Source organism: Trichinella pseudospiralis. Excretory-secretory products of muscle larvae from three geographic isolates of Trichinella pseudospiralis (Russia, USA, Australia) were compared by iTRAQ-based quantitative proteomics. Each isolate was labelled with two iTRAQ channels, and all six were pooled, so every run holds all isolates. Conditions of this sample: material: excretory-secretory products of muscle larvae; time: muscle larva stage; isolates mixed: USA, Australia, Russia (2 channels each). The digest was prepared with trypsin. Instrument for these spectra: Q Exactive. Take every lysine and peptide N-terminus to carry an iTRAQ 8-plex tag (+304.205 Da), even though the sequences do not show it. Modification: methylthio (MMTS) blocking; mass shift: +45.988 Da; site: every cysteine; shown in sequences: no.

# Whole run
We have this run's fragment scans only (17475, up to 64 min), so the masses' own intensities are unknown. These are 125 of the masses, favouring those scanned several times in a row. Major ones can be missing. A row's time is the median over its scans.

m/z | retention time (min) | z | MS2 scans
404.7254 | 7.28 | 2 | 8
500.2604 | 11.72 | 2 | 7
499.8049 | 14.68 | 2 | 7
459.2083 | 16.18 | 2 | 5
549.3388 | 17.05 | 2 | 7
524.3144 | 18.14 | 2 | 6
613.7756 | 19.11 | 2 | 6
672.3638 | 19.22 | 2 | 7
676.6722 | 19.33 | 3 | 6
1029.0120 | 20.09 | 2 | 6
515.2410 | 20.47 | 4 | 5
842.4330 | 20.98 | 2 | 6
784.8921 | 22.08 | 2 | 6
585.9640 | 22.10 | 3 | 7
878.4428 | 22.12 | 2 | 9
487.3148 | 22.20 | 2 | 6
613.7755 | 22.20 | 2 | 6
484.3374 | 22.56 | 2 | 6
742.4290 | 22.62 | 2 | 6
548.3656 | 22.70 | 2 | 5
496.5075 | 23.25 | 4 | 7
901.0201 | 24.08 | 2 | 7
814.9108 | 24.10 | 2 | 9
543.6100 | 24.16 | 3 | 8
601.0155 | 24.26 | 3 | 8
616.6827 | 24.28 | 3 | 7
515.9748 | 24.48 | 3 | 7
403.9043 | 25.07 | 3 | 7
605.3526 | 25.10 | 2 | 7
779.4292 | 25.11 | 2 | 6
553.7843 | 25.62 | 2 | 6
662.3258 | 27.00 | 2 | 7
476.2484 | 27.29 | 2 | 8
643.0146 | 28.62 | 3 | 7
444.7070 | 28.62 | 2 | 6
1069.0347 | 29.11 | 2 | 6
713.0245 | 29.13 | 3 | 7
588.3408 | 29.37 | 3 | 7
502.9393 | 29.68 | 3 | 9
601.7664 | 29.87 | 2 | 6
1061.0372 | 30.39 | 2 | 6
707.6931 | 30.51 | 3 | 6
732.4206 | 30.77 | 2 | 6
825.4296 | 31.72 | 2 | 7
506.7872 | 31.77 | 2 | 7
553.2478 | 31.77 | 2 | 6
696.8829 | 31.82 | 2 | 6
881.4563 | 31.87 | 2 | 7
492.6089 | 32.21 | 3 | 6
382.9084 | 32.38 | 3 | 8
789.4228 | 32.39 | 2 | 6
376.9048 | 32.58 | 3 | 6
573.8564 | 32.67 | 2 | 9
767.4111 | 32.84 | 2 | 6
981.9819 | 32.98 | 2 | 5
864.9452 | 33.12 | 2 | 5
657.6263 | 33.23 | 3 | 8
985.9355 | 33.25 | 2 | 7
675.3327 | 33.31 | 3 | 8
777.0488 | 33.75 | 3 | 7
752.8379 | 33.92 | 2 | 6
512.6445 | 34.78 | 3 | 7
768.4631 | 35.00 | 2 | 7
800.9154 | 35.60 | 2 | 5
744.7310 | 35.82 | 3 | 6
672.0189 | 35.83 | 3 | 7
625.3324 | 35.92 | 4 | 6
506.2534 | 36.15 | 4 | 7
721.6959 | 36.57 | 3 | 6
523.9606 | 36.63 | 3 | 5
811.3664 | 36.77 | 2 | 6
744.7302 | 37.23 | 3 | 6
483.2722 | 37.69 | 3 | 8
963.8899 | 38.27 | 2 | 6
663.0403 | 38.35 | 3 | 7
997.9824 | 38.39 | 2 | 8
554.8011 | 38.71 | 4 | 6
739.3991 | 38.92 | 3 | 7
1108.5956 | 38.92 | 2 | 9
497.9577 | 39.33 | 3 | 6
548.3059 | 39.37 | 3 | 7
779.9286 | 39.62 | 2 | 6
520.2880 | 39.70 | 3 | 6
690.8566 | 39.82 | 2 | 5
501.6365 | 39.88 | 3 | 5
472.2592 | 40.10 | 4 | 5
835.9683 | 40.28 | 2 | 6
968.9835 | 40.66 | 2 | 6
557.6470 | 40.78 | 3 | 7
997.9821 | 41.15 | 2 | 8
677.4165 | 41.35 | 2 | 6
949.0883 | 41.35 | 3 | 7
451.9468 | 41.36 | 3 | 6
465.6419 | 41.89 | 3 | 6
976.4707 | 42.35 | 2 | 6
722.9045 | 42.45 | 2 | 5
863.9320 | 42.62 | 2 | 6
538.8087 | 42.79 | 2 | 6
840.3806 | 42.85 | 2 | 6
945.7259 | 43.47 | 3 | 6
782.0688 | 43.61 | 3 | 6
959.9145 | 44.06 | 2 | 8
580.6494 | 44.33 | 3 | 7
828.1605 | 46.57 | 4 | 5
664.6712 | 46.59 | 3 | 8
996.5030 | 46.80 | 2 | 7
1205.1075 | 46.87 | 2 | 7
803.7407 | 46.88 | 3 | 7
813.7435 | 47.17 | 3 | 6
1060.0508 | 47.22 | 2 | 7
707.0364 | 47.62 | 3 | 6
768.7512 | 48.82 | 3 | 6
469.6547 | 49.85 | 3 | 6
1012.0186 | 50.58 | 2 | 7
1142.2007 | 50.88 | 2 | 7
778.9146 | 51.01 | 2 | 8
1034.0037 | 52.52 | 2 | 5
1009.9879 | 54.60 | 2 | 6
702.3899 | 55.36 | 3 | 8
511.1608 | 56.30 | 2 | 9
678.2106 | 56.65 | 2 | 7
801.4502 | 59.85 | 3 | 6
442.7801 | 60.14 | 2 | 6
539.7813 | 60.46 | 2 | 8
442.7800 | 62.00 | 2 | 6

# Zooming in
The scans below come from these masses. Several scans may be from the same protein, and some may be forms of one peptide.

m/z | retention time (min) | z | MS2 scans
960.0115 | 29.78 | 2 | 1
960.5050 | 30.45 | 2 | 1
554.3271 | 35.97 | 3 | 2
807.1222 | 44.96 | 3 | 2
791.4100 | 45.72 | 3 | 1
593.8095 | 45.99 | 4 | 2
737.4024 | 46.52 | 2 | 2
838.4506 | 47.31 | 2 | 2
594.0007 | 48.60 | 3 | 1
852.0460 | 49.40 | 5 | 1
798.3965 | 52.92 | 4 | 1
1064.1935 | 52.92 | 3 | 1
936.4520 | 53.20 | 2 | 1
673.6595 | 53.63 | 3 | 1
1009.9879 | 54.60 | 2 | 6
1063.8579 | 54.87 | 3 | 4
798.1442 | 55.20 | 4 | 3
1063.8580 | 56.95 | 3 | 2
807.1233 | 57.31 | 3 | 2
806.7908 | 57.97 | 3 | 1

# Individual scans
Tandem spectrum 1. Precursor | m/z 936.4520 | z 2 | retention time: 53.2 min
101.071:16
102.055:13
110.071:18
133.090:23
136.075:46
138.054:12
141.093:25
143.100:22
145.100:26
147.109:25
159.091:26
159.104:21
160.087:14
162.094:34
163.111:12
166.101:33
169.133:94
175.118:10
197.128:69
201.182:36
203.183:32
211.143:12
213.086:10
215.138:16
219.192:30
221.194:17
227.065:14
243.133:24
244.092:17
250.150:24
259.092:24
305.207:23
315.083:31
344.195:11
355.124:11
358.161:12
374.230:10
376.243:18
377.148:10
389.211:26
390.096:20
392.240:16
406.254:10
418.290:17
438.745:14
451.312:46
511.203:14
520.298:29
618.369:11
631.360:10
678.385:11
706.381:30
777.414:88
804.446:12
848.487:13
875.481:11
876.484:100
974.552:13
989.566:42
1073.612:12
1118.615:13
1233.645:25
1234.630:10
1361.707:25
Marked peaks:
m/z 876.484: b5+
m/z 777.414: b4+
m/z 989.566: b6+
m/z 315.083: y2+
m/z 706.381: b3+
m/z 520.298: b2+
m/z 159.091: W immonium
m/z 1233.645: b8+
m/z 1361.707: b9+
m/z 101.071: Q immonium
m/z 392.240: b1+
m/z 511.203: y4+
m/z 102.055: E immonium
m/z 1118.615: b7+
m/z 848.487: a5+
m/z 358.161: internal-IED
m/z 678.385: a3+
m/z 344.195: internal-PVF
Interpretation: SQWAVIEDQPVFC (prob. 99%)
Source protein: Deoxyribonuclease-2-alpha (T4E_8358, A0A0V0YLI2)

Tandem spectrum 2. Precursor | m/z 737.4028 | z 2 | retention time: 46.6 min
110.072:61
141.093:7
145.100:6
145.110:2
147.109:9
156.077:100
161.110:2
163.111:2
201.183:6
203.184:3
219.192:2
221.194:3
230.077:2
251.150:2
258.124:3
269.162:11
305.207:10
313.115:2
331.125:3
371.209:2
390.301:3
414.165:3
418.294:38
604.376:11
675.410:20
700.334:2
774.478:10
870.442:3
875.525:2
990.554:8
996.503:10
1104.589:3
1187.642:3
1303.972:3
Marked peaks:
m/z 156.077: y1+
m/z 110.072: H immonium
m/z 418.294: b1+
m/z 675.410: b3+
m/z 604.376: b2+
m/z 269.162: y2+
m/z 774.478: b4+
m/z 990.554: b6+
m/z 1104.589: b7+
m/z 331.125: internal-TDN
m/z 390.301: a1+
m/z 1187.642: b8-H2O+
m/z 258.124: internal-WA
m/z 870.442: y8+
m/z 700.334: y6+
m/z 875.525: b5+
m/z 313.115: internal-TDN-H2O
m/z 230.077: internal-DN
m/z 251.150: y2-H2O+
Interpretation: IWAVTDNTLH (prob. 99%)
Source protein: Deoxyribonuclease-2-alpha (T4E_8358, A0A0V0YLI2)

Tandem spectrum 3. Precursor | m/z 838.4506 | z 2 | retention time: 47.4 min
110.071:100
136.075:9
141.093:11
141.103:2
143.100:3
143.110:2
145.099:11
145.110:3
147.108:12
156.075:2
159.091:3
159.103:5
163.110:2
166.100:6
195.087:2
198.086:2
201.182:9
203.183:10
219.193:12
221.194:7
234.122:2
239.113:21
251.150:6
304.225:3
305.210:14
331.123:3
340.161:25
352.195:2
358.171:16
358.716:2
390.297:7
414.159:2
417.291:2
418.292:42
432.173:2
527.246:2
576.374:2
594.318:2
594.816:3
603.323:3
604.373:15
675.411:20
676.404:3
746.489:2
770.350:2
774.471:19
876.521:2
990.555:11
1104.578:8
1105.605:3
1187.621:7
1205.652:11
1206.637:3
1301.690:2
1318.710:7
Compared with scan 2, this peptide measures about 202.10 Da heavier. Recurring here: that scan's b1+, b2+, b3+, b4+, b6+ and b7+. Moved by the same mass: that scan's y1+ to 358.171 (y3+ here).
Marked peaks:
m/z 110.071: H immonium
m/z 418.292: b1+
m/z 340.161: y3-H2O+
m/z 239.113: internal-HT
m/z 675.411: b3+
m/z 774.471: b4+
m/z 358.171: y3+
m/z 604.373: b2+
m/z 305.210: cleaved tag
m/z 1205.652: b8+
m/z 990.555: b6+
m/z 1104.578: b7+
m/z 1187.621: b8-H2O+
m/z 390.297: a1+
m/z 1318.710: b9+
m/z 251.150: internal-LH
m/z 331.123: internal-TDN
m/z 159.091: W immonium
m/z 1301.690: b9-NH3+
m/z 576.374: a2+
m/z 352.195: internal-TLH
m/z 432.173: internal-TDNT
Interpretation: IWAVTDNTLHTT (prob. 99%)
Source protein: Deoxyribonuclease-2-alpha (T4E_8358, A0A0V0YLI2)

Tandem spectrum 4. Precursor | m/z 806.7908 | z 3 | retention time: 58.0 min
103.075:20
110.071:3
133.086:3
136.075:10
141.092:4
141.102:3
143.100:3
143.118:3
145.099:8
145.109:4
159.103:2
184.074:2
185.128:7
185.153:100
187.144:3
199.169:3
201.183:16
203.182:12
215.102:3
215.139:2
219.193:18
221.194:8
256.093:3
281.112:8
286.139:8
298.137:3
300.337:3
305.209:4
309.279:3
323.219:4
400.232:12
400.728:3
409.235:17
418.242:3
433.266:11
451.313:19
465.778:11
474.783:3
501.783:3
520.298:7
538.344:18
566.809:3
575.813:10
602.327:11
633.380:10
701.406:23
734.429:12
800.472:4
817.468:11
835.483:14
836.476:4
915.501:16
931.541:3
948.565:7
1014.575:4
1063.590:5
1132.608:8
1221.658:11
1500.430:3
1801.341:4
Marked peaks:
m/z 701.406: y3+
m/z 451.313: y1+
m/z 538.344: y2+
m/z 915.501: y5+
m/z 734.429: b4+
m/z 817.468: b5-H2O+
m/z 433.266: b1+
m/z 136.075: Y immonium
m/z 633.380: b3+
m/z 1132.608: b8-NH3+
m/z 286.139: internal-AVD
m/z 520.298: b2+
m/z 948.565: b6+
m/z 305.209: cleaved tag
m/z 1014.575: y6+
m/z 800.472: y4+
Interpretation: QSITTINSALAVDVYSK (prob. 99%)
Source protein: Deoxyribonuclease-2-alpha (T4E_8358, A0A0V0YLI2)

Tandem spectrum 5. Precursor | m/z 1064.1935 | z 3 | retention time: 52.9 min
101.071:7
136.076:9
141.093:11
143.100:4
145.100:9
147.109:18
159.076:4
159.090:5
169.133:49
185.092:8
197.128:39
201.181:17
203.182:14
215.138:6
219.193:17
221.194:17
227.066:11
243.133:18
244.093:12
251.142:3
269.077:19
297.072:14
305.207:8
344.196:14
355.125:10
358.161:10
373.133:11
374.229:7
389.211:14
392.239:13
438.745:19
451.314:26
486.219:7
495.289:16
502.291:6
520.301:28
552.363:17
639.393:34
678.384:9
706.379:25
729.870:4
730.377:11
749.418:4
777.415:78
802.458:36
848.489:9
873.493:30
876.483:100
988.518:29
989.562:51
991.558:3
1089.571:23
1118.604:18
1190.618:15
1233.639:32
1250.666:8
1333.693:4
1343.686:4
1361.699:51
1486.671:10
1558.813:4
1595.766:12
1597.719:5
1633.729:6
Against scan 1, the neutral mass is about 1318.67 Da heavier. Recurring here: that scan's b2+, b3+, b4+, b5+, b6+, b7+, b8+ and b9+. Shifted by that mass: that scan's y2+ to 1633.729 (y11+ here).
Marked peaks:
m/z 876.483: b5+
m/z 777.415: b4+
m/z 989.562: b6+
m/z 1361.699: b9+
m/z 169.133: internal-PV-CO
m/z 197.128: internal-PV
m/z 802.458: y4+
m/z 639.393: y3+
m/z 1233.639: b8+
m/z 873.493: y5+
m/z 988.518: y6+
m/z 520.301: b2+
m/z 451.314: y1+
m/z 706.379: b3+
m/z 1089.571: y7+
m/z 269.077: internal-FC-CO
m/z 1118.604: b7+
m/z 243.133: internal-IE
m/z 552.363: y2+
m/z 1190.618: y8+
m/z 297.072: internal-FC
m/z 344.196: internal-PVF
m/z 392.239: b1+
m/z 244.093: internal-DQ
m/z 373.133: internal-EDQ
m/z 1486.671: y10+
m/z 358.161: internal-IED
m/z 355.125: internal-EDQ-H2O
m/z 136.076: Y immonium
m/z 678.384: a3+
m/z 848.489: a5+
m/z 486.219: internal-IEDQ
m/z 101.071: Q immonium
m/z 215.138: internal-IE-CO
m/z 1633.729: y11+
m/z 502.291: b2-H2O+
m/z 159.090: W immonium
m/z 749.418: a4+
m/z 1333.693: a9+
m/z 1343.686: b9-H2O+
Interpretation: SQWAVIEDQPVFCFTTN[Deamidated]AYSTK (prob. 99%)
Source protein: Deoxyribonuclease-2-alpha (T4E_8358, A0A0V0YLI2)

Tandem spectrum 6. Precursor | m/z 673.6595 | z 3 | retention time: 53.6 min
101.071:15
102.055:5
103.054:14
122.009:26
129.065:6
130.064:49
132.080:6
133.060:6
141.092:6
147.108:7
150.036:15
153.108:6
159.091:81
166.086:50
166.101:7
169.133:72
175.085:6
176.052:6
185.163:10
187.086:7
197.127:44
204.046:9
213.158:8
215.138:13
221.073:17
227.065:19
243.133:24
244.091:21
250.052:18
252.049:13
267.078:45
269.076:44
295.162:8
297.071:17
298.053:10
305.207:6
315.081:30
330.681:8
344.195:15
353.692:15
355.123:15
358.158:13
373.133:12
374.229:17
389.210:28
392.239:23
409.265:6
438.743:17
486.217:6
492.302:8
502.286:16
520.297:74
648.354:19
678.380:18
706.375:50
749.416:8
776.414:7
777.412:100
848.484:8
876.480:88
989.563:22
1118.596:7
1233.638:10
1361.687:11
Compared with scan 1, the neutral mass is about 147.07 Da heavier. Shared peaks include that scan's b2+, b3+, b4+, b5+, b6+, b7+, b8+ and b9+.
Marked peaks:
m/z 777.412: b4+
m/z 876.480: b5+
m/z 159.091: W immonium
m/z 520.297: b2+
m/z 169.133: internal-PV-CO
m/z 166.086: y1+
m/z 706.375: b3+
m/z 197.127: internal-PV
m/z 315.081: y2+
m/z 243.133: internal-IE
m/z 392.239: b1+
m/z 989.563: b6+
m/z 244.091: internal-DQ
m/z 678.380: a3+
m/z 297.071: y2-H2O+
m/z 502.286: b2-H2O+
m/z 355.123: internal-EDQ-H2O
m/z 344.195: internal-PVF
m/z 101.071: Q immonium
m/z 358.158: internal-IED
m/z 215.138: internal-IE-CO
m/z 373.133: internal-EDQ
m/z 1361.687: b9+
m/z 185.163: internal-VI-CO
m/z 1233.638: b8+
m/z 848.484: a5+
m/z 492.302: a2+
m/z 749.416: a4+
m/z 213.158: internal-VI
m/z 1118.596: b7+
m/z 486.217: internal-IEDQ
m/z 305.207: cleaved tag
m/z 102.055: E immonium
Interpretation: SQWAVIEDQPVFCF (prob. 99%)
Source protein: Deoxyribonuclease-2-alpha (T4E_8358, A0A0V0YLI2)

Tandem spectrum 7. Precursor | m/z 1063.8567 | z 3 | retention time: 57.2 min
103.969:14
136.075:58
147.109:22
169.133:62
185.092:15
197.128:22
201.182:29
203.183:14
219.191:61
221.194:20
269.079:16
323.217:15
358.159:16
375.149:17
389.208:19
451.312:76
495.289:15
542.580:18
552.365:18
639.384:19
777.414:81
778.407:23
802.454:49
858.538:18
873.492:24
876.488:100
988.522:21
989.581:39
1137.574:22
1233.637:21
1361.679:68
Relative to scan 5, the neutral mass is about 1.01 Da lighter. The peaks in common include that scan's b6+, b8+, b9+, y1+, y2+, y3+, y4+ and y5+.
Marked peaks:
m/z 876.488: b5+
m/z 777.414: b4+
m/z 451.312: y1+
m/z 1361.679: b9+
m/z 169.133: internal-PV-CO
m/z 136.075: Y immonium
m/z 802.454: y4+
m/z 989.581: b6+
m/z 873.492: y5+
m/z 197.128: internal-PV
m/z 1233.637: b8+
m/z 639.384: y3+
m/z 552.365: y2+
m/z 358.159: internal-IED
Interpretation: SQWAVIEDQPVFCFTTNAYSTK (prob. 90%)
Source protein: Deoxyribonuclease-2-alpha (T4E_8358, A0A0V0YLI2)

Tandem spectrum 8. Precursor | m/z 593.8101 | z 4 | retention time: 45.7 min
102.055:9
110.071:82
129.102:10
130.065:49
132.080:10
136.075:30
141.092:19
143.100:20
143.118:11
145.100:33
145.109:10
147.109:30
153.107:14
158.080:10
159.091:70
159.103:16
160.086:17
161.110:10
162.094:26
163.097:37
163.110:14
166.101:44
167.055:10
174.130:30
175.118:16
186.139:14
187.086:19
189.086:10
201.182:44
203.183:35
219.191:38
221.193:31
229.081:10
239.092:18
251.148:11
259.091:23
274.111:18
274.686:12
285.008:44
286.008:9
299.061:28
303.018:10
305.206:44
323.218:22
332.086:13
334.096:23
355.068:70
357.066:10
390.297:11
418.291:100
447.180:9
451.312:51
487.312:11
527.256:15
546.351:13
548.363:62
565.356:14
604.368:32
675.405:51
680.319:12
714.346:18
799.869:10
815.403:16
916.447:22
Against scan 3, this peptide measures about 696.32 Da heavier. The peaks in common include scan 3's b1+, b2+ and b3+.
Marked peaks:
m/z 418.291: b1+
m/z 110.071: H immonium
m/z 159.091: W immonium
m/z 675.405: b3+
m/z 451.312: y1+
m/z 604.368: b2+
m/z 916.447: y6+
m/z 714.346: y4+
m/z 815.403: y5+
m/z 527.256: y7++
m/z 565.356: y3+
m/z 390.297: a1+
m/z 799.869: y12++
Interpretation: IWAVTDN[Deamidated]TLHTTCGGK (prob. 90%)
Source protein: Deoxyribonuclease-2-alpha (T4E_8358, A0A0V0YLI2)

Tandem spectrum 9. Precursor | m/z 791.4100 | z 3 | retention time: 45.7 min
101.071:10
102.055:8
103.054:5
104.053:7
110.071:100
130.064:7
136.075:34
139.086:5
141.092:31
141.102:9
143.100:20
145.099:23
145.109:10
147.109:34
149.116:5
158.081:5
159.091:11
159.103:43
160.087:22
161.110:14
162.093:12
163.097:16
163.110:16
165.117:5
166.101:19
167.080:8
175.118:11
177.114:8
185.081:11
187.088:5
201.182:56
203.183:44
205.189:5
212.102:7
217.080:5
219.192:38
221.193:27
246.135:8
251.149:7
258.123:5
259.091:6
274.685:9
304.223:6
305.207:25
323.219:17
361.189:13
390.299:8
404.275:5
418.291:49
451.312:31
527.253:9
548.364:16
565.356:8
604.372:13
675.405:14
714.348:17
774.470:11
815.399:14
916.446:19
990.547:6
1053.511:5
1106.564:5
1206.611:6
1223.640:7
The same neutral mass as scan 8, in a different charge state and at about the same time. Recurring here: scan 8's b2+, b3+, y1+, y3+, y4+, y5+, y6+ and y7++.
Marked peaks:
m/z 110.071: H immonium
m/z 418.291: b1+
m/z 451.312: y1+
m/z 305.207: cleaved tag
m/z 916.446: y6+
m/z 714.348: y4+
m/z 815.399: y5+
m/z 675.405: b3+
m/z 604.372: b2+
m/z 774.470: b4+
m/z 159.091: W immonium
m/z 527.253: y7++
m/z 565.356: y3+
m/z 390.299: a1+
m/z 1206.611: b8+
m/z 990.547: b6+
m/z 1053.511: y7+
Interpretation: IWAVTDN[Deamidated]TLHTTCGGK (prob. 95%)
Source protein: Deoxyribonuclease-2-alpha (T4E_8358, A0A0V0YLI2)

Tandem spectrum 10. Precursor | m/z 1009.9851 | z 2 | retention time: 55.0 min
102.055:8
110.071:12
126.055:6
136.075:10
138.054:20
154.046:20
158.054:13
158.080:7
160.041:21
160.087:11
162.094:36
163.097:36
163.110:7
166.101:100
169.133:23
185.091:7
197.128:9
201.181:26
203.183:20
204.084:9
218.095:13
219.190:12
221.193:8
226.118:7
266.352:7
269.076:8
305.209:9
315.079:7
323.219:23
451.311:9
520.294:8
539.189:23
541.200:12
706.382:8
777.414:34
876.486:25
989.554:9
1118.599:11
The same neutral mass as scan 6, at another charge. The peaks in common include that scan's b2+, b3+, b4+, b5+, b6+, b7+ and y2+.
Marked peaks:
m/z 777.414: b4+
m/z 876.486: b5+
m/z 1118.599: b7+
m/z 989.554: b6+
m/z 305.209: cleaved tag
m/z 520.294: b2+
m/z 706.382: b3+
m/z 102.055: E immonium
m/z 315.079: y2+
Interpretation: SQWAVIEDQPVFCF (prob. 99%)
Source protein: Deoxyribonuclease-2-alpha (T4E_8358, A0A0V0YLI2)

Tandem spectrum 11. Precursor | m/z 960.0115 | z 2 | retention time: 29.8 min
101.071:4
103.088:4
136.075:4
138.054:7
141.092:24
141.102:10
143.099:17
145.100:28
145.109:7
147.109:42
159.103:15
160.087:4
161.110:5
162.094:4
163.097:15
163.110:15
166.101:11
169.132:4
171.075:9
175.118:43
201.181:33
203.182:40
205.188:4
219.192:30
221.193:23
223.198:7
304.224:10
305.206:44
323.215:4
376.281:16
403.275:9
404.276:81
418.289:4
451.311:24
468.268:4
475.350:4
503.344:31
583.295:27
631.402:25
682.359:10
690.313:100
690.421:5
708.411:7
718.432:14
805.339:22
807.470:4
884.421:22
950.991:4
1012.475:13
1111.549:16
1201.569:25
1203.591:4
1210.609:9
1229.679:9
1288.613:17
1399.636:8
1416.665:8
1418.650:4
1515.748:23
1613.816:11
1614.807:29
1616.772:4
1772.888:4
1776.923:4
Marked peaks:
m/z 690.313: y6+
m/z 404.276: b1+
m/z 175.118: y1+
m/z 503.344: b2+
m/z 631.402: b3+
m/z 1201.569: y11+
m/z 1515.748: y14+
m/z 805.339: y7+
m/z 1288.613: y12+
m/z 376.281: a1+
m/z 718.432: b4+
m/z 1229.679: b9+
m/z 1416.665: y13+
m/z 1399.636: y13-NH3+
m/z 475.350: a2+
m/z 950.991: p-H2O++
m/z 101.071: Q immonium
Interpretation: VVQSPVTVDGTQNDR (prob. 99%)
Source protein: Deoxyribonuclease-2-alpha (T4E_8358, A0A0V0YLI2)

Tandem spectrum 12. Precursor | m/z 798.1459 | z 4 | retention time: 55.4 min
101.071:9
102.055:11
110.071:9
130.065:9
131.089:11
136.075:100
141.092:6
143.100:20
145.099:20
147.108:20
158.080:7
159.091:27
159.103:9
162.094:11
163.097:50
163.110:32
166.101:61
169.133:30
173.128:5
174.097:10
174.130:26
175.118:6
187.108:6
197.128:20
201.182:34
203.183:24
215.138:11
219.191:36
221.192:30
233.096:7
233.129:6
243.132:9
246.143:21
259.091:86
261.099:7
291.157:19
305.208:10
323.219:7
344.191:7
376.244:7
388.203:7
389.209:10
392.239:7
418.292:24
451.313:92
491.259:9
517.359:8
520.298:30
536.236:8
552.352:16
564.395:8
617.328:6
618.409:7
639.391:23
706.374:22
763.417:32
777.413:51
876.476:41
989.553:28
The same neutral mass as scan 7, at another charge, but 2 min earlier. Shared peaks include scan 7's b4+, b5+, y1+, y2+ and y3+.
Marked peaks:
m/z 136.075: Y immonium
m/z 451.313: y1+
m/z 777.413: b4+
m/z 876.476: b5+
m/z 520.298: b2+
m/z 989.553: b6+
m/z 159.091: W immonium
m/z 639.391: y3+
m/z 706.374: b3+
m/z 552.352: y2+
m/z 102.055: E immonium
m/z 305.208: cleaved tag
m/z 101.071: Q immonium
m/z 392.239: b1+
m/z 344.191: internal-PVF
Interpretation: SQWAVIEDQPVFCFTTNAYSTK (prob. 90%)
Source protein: Deoxyribonuclease-2-alpha (T4E_8358, A0A0V0YLI2)

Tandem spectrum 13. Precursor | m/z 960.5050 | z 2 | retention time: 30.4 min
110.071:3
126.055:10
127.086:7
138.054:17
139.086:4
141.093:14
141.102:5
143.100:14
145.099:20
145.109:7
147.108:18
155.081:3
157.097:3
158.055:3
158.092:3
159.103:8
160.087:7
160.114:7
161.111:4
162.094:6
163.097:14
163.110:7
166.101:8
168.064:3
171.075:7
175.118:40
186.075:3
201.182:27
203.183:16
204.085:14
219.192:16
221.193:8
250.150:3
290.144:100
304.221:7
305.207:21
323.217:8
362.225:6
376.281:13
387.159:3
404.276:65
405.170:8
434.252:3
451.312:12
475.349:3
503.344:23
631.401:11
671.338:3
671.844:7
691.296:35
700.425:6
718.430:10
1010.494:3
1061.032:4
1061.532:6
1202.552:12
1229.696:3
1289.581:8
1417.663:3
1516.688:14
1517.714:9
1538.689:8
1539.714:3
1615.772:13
Against scan 11, the neutral mass is about 0.99 Da heavier. Recurring here: that scan's b1+, b2+, b3+, b4+, b9+ and y1+. Shifted by that mass: scan 11's y6+ to 691.296, y11+ to 1202.552, y12+ to 1289.581, y13+ to 1417.663.
Marked peaks:
m/z 290.144: y2+
m/z 404.276: b1+
m/z 175.118: y1+
m/z 691.296: y6+
m/z 503.344: b2+
m/z 1516.688: y14+
m/z 376.281: a1+
m/z 1202.552: y11+
m/z 631.401: b3+
m/z 718.430: b4+
m/z 405.170: y3+
m/z 1289.581: y12+
m/z 700.425: b4-H2O+
m/z 475.349: a2+
m/z 158.092: y1-NH3+
m/z 1417.663: y13+
m/z 387.159: y3-H2O+
m/z 1229.696: b9+
Interpretation: VVQSPVTVDGTQN[Deamidated]DR (prob. 99%)
Source protein: Deoxyribonuclease-2-alpha (T4E_8358, A0A0V0YLI2)

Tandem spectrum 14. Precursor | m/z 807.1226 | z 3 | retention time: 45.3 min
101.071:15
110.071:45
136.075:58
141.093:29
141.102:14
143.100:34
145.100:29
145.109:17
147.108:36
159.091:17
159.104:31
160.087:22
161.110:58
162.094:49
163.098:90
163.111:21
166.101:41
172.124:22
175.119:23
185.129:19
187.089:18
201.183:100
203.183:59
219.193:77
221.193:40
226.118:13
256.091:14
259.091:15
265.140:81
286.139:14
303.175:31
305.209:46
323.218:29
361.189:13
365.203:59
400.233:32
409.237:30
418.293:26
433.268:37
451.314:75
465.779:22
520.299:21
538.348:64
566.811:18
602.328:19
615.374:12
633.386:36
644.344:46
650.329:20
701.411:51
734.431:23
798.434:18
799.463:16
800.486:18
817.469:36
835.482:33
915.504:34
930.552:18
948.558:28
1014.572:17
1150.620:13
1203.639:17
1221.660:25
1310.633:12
Against scan 4, this peptide measures about 1.00 Da heavier. The peaks in common include that scan's b4+, b6+, y1+, y2+, y3+, y4+, y5+ and y6+.
Marked peaks:
m/z 451.314: y1+
m/z 538.348: y2+
m/z 136.075: Y immonium
m/z 701.411: y3+
m/z 305.209: cleaved tag
m/z 433.268: b1+
m/z 817.469: b5-H2O+
m/z 633.386: b3+
m/z 915.504: y5+
m/z 835.482: b5+
m/z 948.558: b6+
m/z 1221.660: b9+
m/z 734.431: b4+
m/z 520.299: b2+
m/z 800.486: y4+
m/z 930.552: b6-H2O+
m/z 1203.639: b9-H2O+
m/z 1014.572: y6+
m/z 101.071: Q immonium
m/z 286.139: internal-AVD
m/z 1150.620: b8+
m/z 615.374: b3-H2O+
Interpretation: QSITTIN[Deamidated]SALAVDVYSK (prob. 95%)
Source protein: Deoxyribonuclease-2-alpha (T4E_8358, A0A0V0YLI2)

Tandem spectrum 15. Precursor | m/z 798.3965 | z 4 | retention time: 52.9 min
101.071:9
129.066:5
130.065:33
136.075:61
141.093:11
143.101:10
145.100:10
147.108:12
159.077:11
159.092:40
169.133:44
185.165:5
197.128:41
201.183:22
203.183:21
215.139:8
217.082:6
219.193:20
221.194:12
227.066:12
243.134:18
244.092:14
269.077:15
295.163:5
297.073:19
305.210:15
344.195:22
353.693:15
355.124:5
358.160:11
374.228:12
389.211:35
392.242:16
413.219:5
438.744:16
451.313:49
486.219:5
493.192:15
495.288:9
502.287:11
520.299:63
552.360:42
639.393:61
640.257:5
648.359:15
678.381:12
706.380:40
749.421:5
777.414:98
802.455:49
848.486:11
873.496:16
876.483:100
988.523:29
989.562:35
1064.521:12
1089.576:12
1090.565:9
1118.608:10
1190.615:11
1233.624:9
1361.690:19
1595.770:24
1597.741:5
The same neutral mass as scan 5, in a different charge state and at about the same time. Shared peaks include that scan's y1+, y2+, y3+, y4+, y5+, y6+, y7+ and y8+.
Marked peaks:
m/z 876.483: b5+
m/z 777.414: b4+
m/z 520.299: b2+
m/z 136.075: Y immonium
m/z 639.393: y3+
m/z 802.455: y4+
m/z 451.313: y1+
m/z 169.133: internal-PV-CO
m/z 552.360: y2+
m/z 197.128: internal-PV
m/z 706.380: b3+
m/z 159.092: W immonium
m/z 989.562: b6+
m/z 988.523: y6+
m/z 1595.770: p++
m/z 344.195: internal-PVF
m/z 1361.690: b9+
m/z 297.073: internal-FC
m/z 243.134: internal-IE
m/z 392.242: b1+
m/z 873.496: y5+
m/z 269.077: internal-FC-CO
m/z 493.192: internal-PVFC
m/z 305.210: cleaved tag
m/z 244.092: internal-DQ
m/z 678.381: a3+
m/z 1089.576: y7+
m/z 848.486: a5+
m/z 358.160: internal-IED
m/z 502.287: b2-H2O+
m/z 1190.615: y8+
m/z 1118.608: b7+
m/z 1233.624: b8+
m/z 101.071: Q immonium
m/z 215.139: internal-IE-CO
m/z 217.082: internal-TN[Deamidated]
m/z 749.421: a4+
m/z 640.257: internal-PVFCF
m/z 486.219: internal-IEDQ
Interpretation: SQWAVIEDQPVFCFTTN[Deamidated]AYSTK (prob. 98%)
Source protein: Deoxyribonuclease-2-alpha (T4E_8358, A0A0V0YLI2)

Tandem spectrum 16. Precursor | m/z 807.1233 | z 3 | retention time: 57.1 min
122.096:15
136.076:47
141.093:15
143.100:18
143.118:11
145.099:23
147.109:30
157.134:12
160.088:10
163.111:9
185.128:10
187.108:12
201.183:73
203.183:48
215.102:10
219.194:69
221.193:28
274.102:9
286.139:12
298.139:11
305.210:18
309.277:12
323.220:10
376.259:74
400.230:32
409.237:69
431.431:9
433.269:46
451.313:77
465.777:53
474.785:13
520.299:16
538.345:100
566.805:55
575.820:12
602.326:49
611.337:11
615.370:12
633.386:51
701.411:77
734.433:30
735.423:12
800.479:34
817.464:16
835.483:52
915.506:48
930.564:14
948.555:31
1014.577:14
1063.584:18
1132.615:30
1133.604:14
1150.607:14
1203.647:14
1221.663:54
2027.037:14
The same precursor as scan 14, but 12 min later. Recurring here: that scan's b8+, b9+, y1+, y2+, y3+, y4+, y5+ and y6+.
Marked peaks:
m/z 538.345: y2+
m/z 701.411: y3+
m/z 451.313: y1+
m/z 1221.663: b9+
m/z 835.483: b5+
m/z 633.386: b3+
m/z 915.506: y5+
m/z 136.076: Y immonium
m/z 433.269: b1+
m/z 800.479: y4+
m/z 948.555: b6+
m/z 734.433: b4+
m/z 1132.615: b8-H2O+
m/z 305.210: cleaved tag
m/z 1063.584: b7+
m/z 817.464: b5-H2O+
m/z 520.299: b2+
m/z 1203.647: b9-H2O+
m/z 1133.604: b8-NH3+
m/z 1150.607: b8+
m/z 1014.577: y6+
m/z 930.564: b6-H2O+
m/z 157.134: internal-AL-CO
m/z 615.370: b3-H2O+
m/z 286.139: internal-AVD
m/z 187.108: internal-VD-CO
m/z 185.128: internal-AL
m/z 215.102: internal-VD
m/z 274.102: internal-N[Deamidated]SA
Interpretation: QSITTIN[Deamidated]SALAVDVYSK (prob. 99%)
Source protein: Deoxyribonuclease-2-alpha (T4E_8358, A0A0V0YLI2)

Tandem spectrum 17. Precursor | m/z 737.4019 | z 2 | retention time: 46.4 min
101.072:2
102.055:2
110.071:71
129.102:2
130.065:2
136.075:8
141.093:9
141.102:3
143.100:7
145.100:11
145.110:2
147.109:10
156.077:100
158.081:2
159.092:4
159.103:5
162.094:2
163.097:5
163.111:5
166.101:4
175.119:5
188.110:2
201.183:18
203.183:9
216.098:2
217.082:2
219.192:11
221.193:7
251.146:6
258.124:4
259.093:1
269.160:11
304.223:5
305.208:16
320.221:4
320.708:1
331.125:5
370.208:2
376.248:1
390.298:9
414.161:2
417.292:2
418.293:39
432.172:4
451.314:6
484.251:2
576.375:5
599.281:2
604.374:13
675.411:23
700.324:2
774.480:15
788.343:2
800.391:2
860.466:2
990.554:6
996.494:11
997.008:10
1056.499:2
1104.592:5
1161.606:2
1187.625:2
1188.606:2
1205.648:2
Same precursor as scan 2 and at about the same time. The peaks in common include that scan's b2+, b3+, b4+, b6+, b7+, y1+, y2+ and y6+.
Marked peaks:
m/z 156.077: y1+
m/z 110.071: H immonium
m/z 418.293: b1+
m/z 675.411: b3+
m/z 774.480: b4+
m/z 604.374: b2+
m/z 269.160: y2+
m/z 390.298: a1+
m/z 990.554: b6+
m/z 576.375: a2+
m/z 331.125: internal-TDN
m/z 1104.592: b7+
m/z 432.172: internal-TDNT
m/z 159.092: W immonium
m/z 258.124: internal-WA
m/z 1056.499: y9+
m/z 1205.648: b8+
m/z 217.082: internal-TD
m/z 216.098: internal-NT
m/z 1187.625: b8-H2O+
m/z 370.208: y3+
m/z 599.281: y5+
m/z 1188.606: b8-NH3+
m/z 700.324: y6+
m/z 484.251: y4+
Interpretation: IWAVTDNTLH (prob. 99%)
Source protein: Deoxyribonuclease-2-alpha (T4E_8358, A0A0V0YLI2)

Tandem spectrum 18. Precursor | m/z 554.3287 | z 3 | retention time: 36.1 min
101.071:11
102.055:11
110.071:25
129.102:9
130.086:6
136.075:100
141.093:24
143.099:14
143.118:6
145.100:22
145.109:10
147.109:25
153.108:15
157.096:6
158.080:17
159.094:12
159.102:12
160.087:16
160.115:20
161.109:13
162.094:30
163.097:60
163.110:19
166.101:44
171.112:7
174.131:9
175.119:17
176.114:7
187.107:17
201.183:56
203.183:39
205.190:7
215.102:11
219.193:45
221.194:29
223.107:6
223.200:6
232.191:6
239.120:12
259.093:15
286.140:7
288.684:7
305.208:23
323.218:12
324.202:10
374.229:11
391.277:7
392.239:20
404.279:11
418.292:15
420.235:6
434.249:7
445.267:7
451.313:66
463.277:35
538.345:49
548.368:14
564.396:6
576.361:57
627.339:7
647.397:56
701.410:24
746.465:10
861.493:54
Against scan 4, this peptide measures about 757.39 Da lighter. The peaks in common include that scan's y1+, y2+ and y3+.
Marked peaks:
m/z 136.075: Y immonium
m/z 451.313: y1+
m/z 576.361: b3+
m/z 647.397: b4+
m/z 861.493: b6+
m/z 538.345: y2+
m/z 463.277: b2+
m/z 701.410: y3+
m/z 305.208: cleaved tag
m/z 392.239: b1+
m/z 548.368: a3+
m/z 746.465: b5+
m/z 445.267: b2-H2O+
Interpretation: SALAVDVYSK (prob. 99%)
Source protein: Deoxyribonuclease-2-alpha (T4E_8358, A0A0V0YLI2)

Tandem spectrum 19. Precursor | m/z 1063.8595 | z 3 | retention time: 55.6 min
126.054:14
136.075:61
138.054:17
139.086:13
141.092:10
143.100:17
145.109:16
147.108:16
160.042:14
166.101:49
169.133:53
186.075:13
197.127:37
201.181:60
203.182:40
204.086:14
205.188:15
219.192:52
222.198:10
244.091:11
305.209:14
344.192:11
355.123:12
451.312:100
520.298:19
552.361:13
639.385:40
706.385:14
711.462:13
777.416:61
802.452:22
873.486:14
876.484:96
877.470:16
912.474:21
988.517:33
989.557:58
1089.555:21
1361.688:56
The same neutral mass as scan 12, in a different charge state and at about the same time. Recurring here: scan 12's b2+, b3+, b4+, b5+, b6+, y1+, y2+ and y3+.
Marked peaks:
m/z 451.312: y1+
m/z 876.484: b5+
m/z 136.075: Y immonium
m/z 777.416: b4+
m/z 989.557: b6+
m/z 1361.688: b9+
m/z 169.133: internal-PV-CO
m/z 639.385: y3+
m/z 197.127: internal-PV
m/z 802.452: y4+
m/z 520.298: b2+
m/z 305.209: cleaved tag
m/z 706.385: b3+
m/z 873.486: y5+
m/z 552.361: y2+
m/z 344.192: internal-PVF
m/z 244.091: internal-DQ
Interpretation: SQWAVIEDQPVFCFTTNAYSTK (prob. 99%)
Source protein: Deoxyribonuclease-2-alpha (T4E_8358, A0A0V0YLI2)

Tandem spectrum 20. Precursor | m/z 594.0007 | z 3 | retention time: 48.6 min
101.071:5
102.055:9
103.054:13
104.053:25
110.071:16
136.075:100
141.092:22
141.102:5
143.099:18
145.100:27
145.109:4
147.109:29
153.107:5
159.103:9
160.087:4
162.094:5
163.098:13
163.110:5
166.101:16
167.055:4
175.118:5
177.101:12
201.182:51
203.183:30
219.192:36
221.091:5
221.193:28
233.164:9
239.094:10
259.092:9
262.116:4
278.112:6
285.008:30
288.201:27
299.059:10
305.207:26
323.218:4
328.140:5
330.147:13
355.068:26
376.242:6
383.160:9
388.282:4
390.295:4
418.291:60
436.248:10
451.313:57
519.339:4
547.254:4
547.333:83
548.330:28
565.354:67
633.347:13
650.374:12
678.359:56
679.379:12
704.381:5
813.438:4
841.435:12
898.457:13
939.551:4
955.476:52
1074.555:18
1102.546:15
Marked peaks:
m/z 136.075: Y immonium
m/z 547.333: b2+
m/z 565.354: y2+
m/z 418.291: b1+
m/z 451.313: y1+
m/z 955.476: b6+
m/z 548.330: y2-NH3+
m/z 305.207: cleaved tag
m/z 104.053: M immonium
m/z 1074.555: a7+
m/z 1102.546: b7+
m/z 898.457: b5+
m/z 841.435: b4+
m/z 650.374: a3+
m/z 102.055: E immonium
m/z 278.112: internal-YGG
m/z 221.091: internal-YG
m/z 813.438: a4+
m/z 390.295: a1+
m/z 519.339: a2+
m/z 262.116: internal-GGF
m/z 939.551: y6+
Interpretation: LEMYGGFLNK (prob. 99%)
Source protein: Deoxyribonuclease-2-alpha (T4E_8358, A0A0V0YLI2)

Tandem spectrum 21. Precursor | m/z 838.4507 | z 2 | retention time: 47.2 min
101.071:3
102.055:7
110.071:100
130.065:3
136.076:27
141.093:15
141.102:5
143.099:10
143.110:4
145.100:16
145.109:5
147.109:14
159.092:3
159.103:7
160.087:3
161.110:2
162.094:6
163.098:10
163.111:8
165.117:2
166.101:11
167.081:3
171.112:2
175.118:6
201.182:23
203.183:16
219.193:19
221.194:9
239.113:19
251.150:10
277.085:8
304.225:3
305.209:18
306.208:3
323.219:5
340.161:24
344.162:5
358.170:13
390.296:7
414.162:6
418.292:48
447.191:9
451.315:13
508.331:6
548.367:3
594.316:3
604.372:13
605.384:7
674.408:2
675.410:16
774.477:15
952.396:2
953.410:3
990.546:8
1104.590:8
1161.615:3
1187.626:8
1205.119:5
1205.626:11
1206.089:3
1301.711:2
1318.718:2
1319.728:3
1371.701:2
The same precursor as scan 3 and at about the same time. Shared peaks include scan 3's b2+, b3+, b4+, b6+, b7+, b8+, b9+ and y3+.
Marked peaks:
m/z 110.071: H immonium
m/z 418.292: b1+
m/z 340.161: y3-H2O+
m/z 239.113: internal-HT
m/z 305.209: cleaved tag
m/z 675.410: b3+
m/z 774.477: b4+
m/z 358.170: y3+
m/z 604.372: b2+
m/z 1205.626: b8+
m/z 251.150: internal-LH
m/z 1104.590: b7+
m/z 990.546: b6+
m/z 1187.626: b8-H2O+
m/z 390.296: a1+
m/z 102.055: y1-H2O+
m/z 1319.728: b9+ isotope
m/z 159.092: W immonium
m/z 1318.718: b9+
m/z 171.112: internal-AV
Interpretation: IWAVTDNTLHTT (prob. 99%)
Source protein: Deoxyribonuclease-2-alpha (T4E_8358, A0A0V0YLI2)

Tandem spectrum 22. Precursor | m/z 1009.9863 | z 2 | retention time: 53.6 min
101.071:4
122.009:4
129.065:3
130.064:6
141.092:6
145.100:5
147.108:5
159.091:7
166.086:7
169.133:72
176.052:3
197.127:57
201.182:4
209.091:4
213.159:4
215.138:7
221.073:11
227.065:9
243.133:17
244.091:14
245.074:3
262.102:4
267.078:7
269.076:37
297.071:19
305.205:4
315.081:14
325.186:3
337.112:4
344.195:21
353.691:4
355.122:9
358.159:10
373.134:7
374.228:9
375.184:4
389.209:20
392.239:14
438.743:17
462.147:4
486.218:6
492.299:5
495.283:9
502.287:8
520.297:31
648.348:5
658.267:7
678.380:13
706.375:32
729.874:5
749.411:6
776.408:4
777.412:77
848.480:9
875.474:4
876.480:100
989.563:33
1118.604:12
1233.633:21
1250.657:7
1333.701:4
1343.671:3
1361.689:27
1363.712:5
The same neutral mass as scan 6, in a different charge state and at about the same time. Shared peaks include scan 6's b4+, b5+, b6+, b7+, b8+, b9+, y1+ and y2+.
Marked peaks:
m/z 876.480: b5+
m/z 777.412: b4+
m/z 169.133: internal-PV-CO
m/z 197.127: internal-PV
m/z 989.563: b6+
m/z 706.375: b3+
m/z 520.297: b2+
m/z 1361.689: b9+
m/z 1233.633: b8+
m/z 344.195: internal-PVF
m/z 297.071: y2-H2O+
m/z 243.133: internal-IE
m/z 315.081: y2+
m/z 392.239: b1+
m/z 244.091: internal-DQ
m/z 678.380: a3+
m/z 1118.604: b7+
m/z 358.159: internal-IED
m/z 227.065: internal-ED-H2O
m/z 848.480: a5+
m/z 355.122: internal-EDQ-H2O
m/z 502.287: b2-H2O+
m/z 373.134: internal-EDQ
m/z 658.267: y5+
m/z 159.091: W immonium
m/z 166.086: y1+
m/z 215.138: internal-IE-CO
m/z 486.218: internal-IEDQ
m/z 492.299: a2+
m/z 101.071: Q immonium
m/z 462.147: y3+
m/z 213.159: internal-VI
m/z 1333.701: a9+
m/z 325.186: internal-QPV
m/z 245.074: internal-ED
m/z 1343.671: b9-H2O+
Interpretation: SQWAVIEDQPVFCF (prob. 99%)
Source protein: Deoxyribonuclease-2-alpha (T4E_8358, A0A0V0YLI2)

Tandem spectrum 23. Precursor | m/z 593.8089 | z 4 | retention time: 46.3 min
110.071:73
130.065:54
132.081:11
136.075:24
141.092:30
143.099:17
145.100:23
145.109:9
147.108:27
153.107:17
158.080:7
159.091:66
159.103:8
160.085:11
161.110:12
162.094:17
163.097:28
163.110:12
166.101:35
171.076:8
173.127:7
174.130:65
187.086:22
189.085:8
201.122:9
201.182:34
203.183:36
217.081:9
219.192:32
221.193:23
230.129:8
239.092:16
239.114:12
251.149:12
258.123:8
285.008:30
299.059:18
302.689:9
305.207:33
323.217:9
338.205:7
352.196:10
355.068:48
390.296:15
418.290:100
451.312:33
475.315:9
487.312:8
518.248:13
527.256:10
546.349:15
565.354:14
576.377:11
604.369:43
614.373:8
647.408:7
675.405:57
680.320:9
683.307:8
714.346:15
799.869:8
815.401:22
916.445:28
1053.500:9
The same neutral mass as scan 9, at another charge. Recurring here: scan 9's b3+, y1+, y3+, y4+, y5+, y6+, y7+ and y7++.
Marked peaks:
m/z 418.290: b1+
m/z 110.071: H immonium
m/z 159.091: W immonium
m/z 675.405: b3+
m/z 604.369: b2+
m/z 305.207: cleaved tag
m/z 451.312: y1+
m/z 916.445: y6+
m/z 815.401: y5+
m/z 390.296: a1+
m/z 714.346: y4+
m/z 565.354: y3+
m/z 518.248: y7-H2O++
m/z 576.377: a2+
m/z 527.256: y7++
m/z 352.196: internal-TLH
m/z 1053.500: y7+
m/z 799.869: y12++
m/z 683.307: y10-NH3++
m/z 647.408: a3+
Interpretation: IWAVTDN[Deamidated]TLHTTCGGK (prob. 90%)
Source protein: Deoxyribonuclease-2-alpha (T4E_8358, A0A0V0YLI2)

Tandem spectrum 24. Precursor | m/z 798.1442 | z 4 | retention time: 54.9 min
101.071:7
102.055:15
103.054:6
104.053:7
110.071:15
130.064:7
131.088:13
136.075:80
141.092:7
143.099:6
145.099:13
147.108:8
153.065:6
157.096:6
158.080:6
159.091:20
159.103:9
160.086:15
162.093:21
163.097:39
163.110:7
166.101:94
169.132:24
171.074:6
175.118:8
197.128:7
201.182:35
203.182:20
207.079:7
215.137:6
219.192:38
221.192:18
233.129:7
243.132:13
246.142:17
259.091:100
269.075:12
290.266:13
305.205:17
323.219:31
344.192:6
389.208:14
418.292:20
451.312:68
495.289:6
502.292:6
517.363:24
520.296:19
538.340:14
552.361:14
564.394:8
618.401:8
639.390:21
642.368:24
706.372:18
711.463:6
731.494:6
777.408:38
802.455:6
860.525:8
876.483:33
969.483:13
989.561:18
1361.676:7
Same neutral mass as scan 7, at another charge, but 2 min earlier. Recurring here: scan 7's b4+, b5+, b6+, b9+, y1+, y2+, y3+ and y4+.
Marked peaks:
m/z 136.075: Y immonium
m/z 451.312: y1+
m/z 777.408: b4+
m/z 876.483: b5+
m/z 639.390: y3+
m/z 159.091: W immonium
m/z 520.296: b2+
m/z 706.372: b3+
m/z 989.561: b6+
m/z 102.055: E immonium
m/z 552.361: y2+
m/z 101.071: Q immonium
m/z 1361.676: b9+
m/z 344.192: internal-PVF
m/z 802.455: y4+
m/z 502.292: b2-H2O+
Interpretation: SQWAVIEDQPVFCFTTNAYSTK (prob. 90%)
Source protein: Deoxyribonuclease-2-alpha (T4E_8358, A0A0V0YLI2)

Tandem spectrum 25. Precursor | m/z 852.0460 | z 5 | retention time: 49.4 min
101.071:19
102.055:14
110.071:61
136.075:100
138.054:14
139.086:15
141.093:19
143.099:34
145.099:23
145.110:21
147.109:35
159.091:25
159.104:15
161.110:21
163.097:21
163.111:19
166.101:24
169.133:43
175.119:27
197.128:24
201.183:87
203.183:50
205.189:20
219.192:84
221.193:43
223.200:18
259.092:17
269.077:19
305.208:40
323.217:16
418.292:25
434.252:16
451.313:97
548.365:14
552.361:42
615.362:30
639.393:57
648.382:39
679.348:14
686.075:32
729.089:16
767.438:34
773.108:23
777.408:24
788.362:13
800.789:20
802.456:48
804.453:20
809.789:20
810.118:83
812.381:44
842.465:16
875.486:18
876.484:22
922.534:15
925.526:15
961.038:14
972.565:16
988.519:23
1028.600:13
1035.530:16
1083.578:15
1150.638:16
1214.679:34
Compared with scan 19, this peptide measures about 1066.64 Da heavier. The peaks in common include that scan's y1+, y2+, y3+ and y4+.
Marked peaks:
m/z 136.075: Y immonium
m/z 451.313: y1+
m/z 810.118: b13+++
m/z 639.393: y3+
m/z 802.456: y4+
m/z 552.361: y2+
m/z 305.208: cleaved tag
m/z 648.382: b9+++
m/z 1214.679: b13++
m/z 767.438: b12+++
m/z 686.075: b10+++
m/z 615.362: b8+++
m/z 159.091: W immonium
m/z 101.071: Q immonium
m/z 875.486: b15+++
m/z 842.465: b14+++
m/z 729.089: b11+++
m/z 1150.638: b12++
m/z 922.534: b8++
m/z 102.055: E immonium
m/z 1028.600: b10++
Interpretation: SKDKSQWAVIEDQPVFCFTTNAYSTK (prob. 90%)
Source protein: Deoxyribonuclease-2-alpha (T4E_8358, A0A0V0YLI2)

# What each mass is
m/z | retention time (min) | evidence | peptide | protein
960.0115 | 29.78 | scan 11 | VVQSPVTVDGTQNDR | Deoxyribonuclease-2-alpha (A0A0V0YLI2)
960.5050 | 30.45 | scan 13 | VVQSPVTVDGTQN[Deamidated]DR | Deoxyribonuclease-2-alpha (A0A0V0YLI2)
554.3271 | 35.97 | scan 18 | SALAVDVYSK | Deoxyribonuclease-2-alpha (A0A0V0YLI2)
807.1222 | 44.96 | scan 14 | QSITTIN[Deamidated]SALAVDVYSK | Deoxyribonuclease-2-alpha (A0A0V0YLI2)
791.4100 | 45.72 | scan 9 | IWAVTDN[Deamidated]TLHTTCGGK | Deoxyribonuclease-2-alpha (A0A0V0YLI2)
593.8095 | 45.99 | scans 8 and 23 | IWAVTDN[Deamidated]TLHTTCGGK | Deoxyribonuclease-2-alpha (A0A0V0YLI2)
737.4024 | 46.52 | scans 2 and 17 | IWAVTDNTLH | Deoxyribonuclease-2-alpha (A0A0V0YLI2)
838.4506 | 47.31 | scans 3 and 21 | IWAVTDNTLHTT | Deoxyribonuclease-2-alpha (A0A0V0YLI2)
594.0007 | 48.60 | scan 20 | LEMYGGFLNK | Deoxyribonuclease-2-alpha (A0A0V0YLI2)
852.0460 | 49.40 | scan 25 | SKDKSQWAVIEDQPVFCFTTNAYSTK | Deoxyribonuclease-2-alpha (A0A0V0YLI2)
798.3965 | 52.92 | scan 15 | SQWAVIEDQPVFCFTTN[Deamidated]AYSTK | Deoxyribonuclease-2-alpha (A0A0V0YLI2)
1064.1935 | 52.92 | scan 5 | SQWAVIEDQPVFCFTTN[Deamidated]AYSTK | Deoxyribonuclease-2-alpha (A0A0V0YLI2)
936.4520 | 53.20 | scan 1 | SQWAVIEDQPVFC | Deoxyribonuclease-2-alpha (A0A0V0YLI2)
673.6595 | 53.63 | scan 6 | SQWAVIEDQPVFCF | Deoxyribonuclease-2-alpha (A0A0V0YLI2)
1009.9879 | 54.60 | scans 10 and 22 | SQWAVIEDQPVFCF | Deoxyribonuclease-2-alpha (A0A0V0YLI2)
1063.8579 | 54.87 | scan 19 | SQWAVIEDQPVFCFTTNAYSTK | Deoxyribonuclease-2-alpha (A0A0V0YLI2)
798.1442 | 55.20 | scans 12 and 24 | SQWAVIEDQPVFCFTTNAYSTK | Deoxyribonuclease-2-alpha (A0A0V0YLI2)
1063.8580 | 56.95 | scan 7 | SQWAVIEDQPVFCFTTNAYSTK | Deoxyribonuclease-2-alpha (A0A0V0YLI2)
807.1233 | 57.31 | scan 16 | QSITTIN[Deamidated]SALAVDVYSK | Deoxyribonuclease-2-alpha (A0A0V0YLI2)
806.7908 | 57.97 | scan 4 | QSITTINSALAVDVYSK | Deoxyribonuclease-2-alpha (A0A0V0YLI2)

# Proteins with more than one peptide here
- Scans 1, 2, 3, 4, 5, 6, 7, 8, 9, 10, 11, 12, 13, 14, 15, 16, 17, 18, 19, 20, 21, 22, 23, 24 and 25: 11 peptides of Deoxyribonuclease-2-alpha (T4E_8358, A0A0V0YLI2). These scans cover residues 183-199, 205-214, 222-237 and 243-283 of its 378 residues.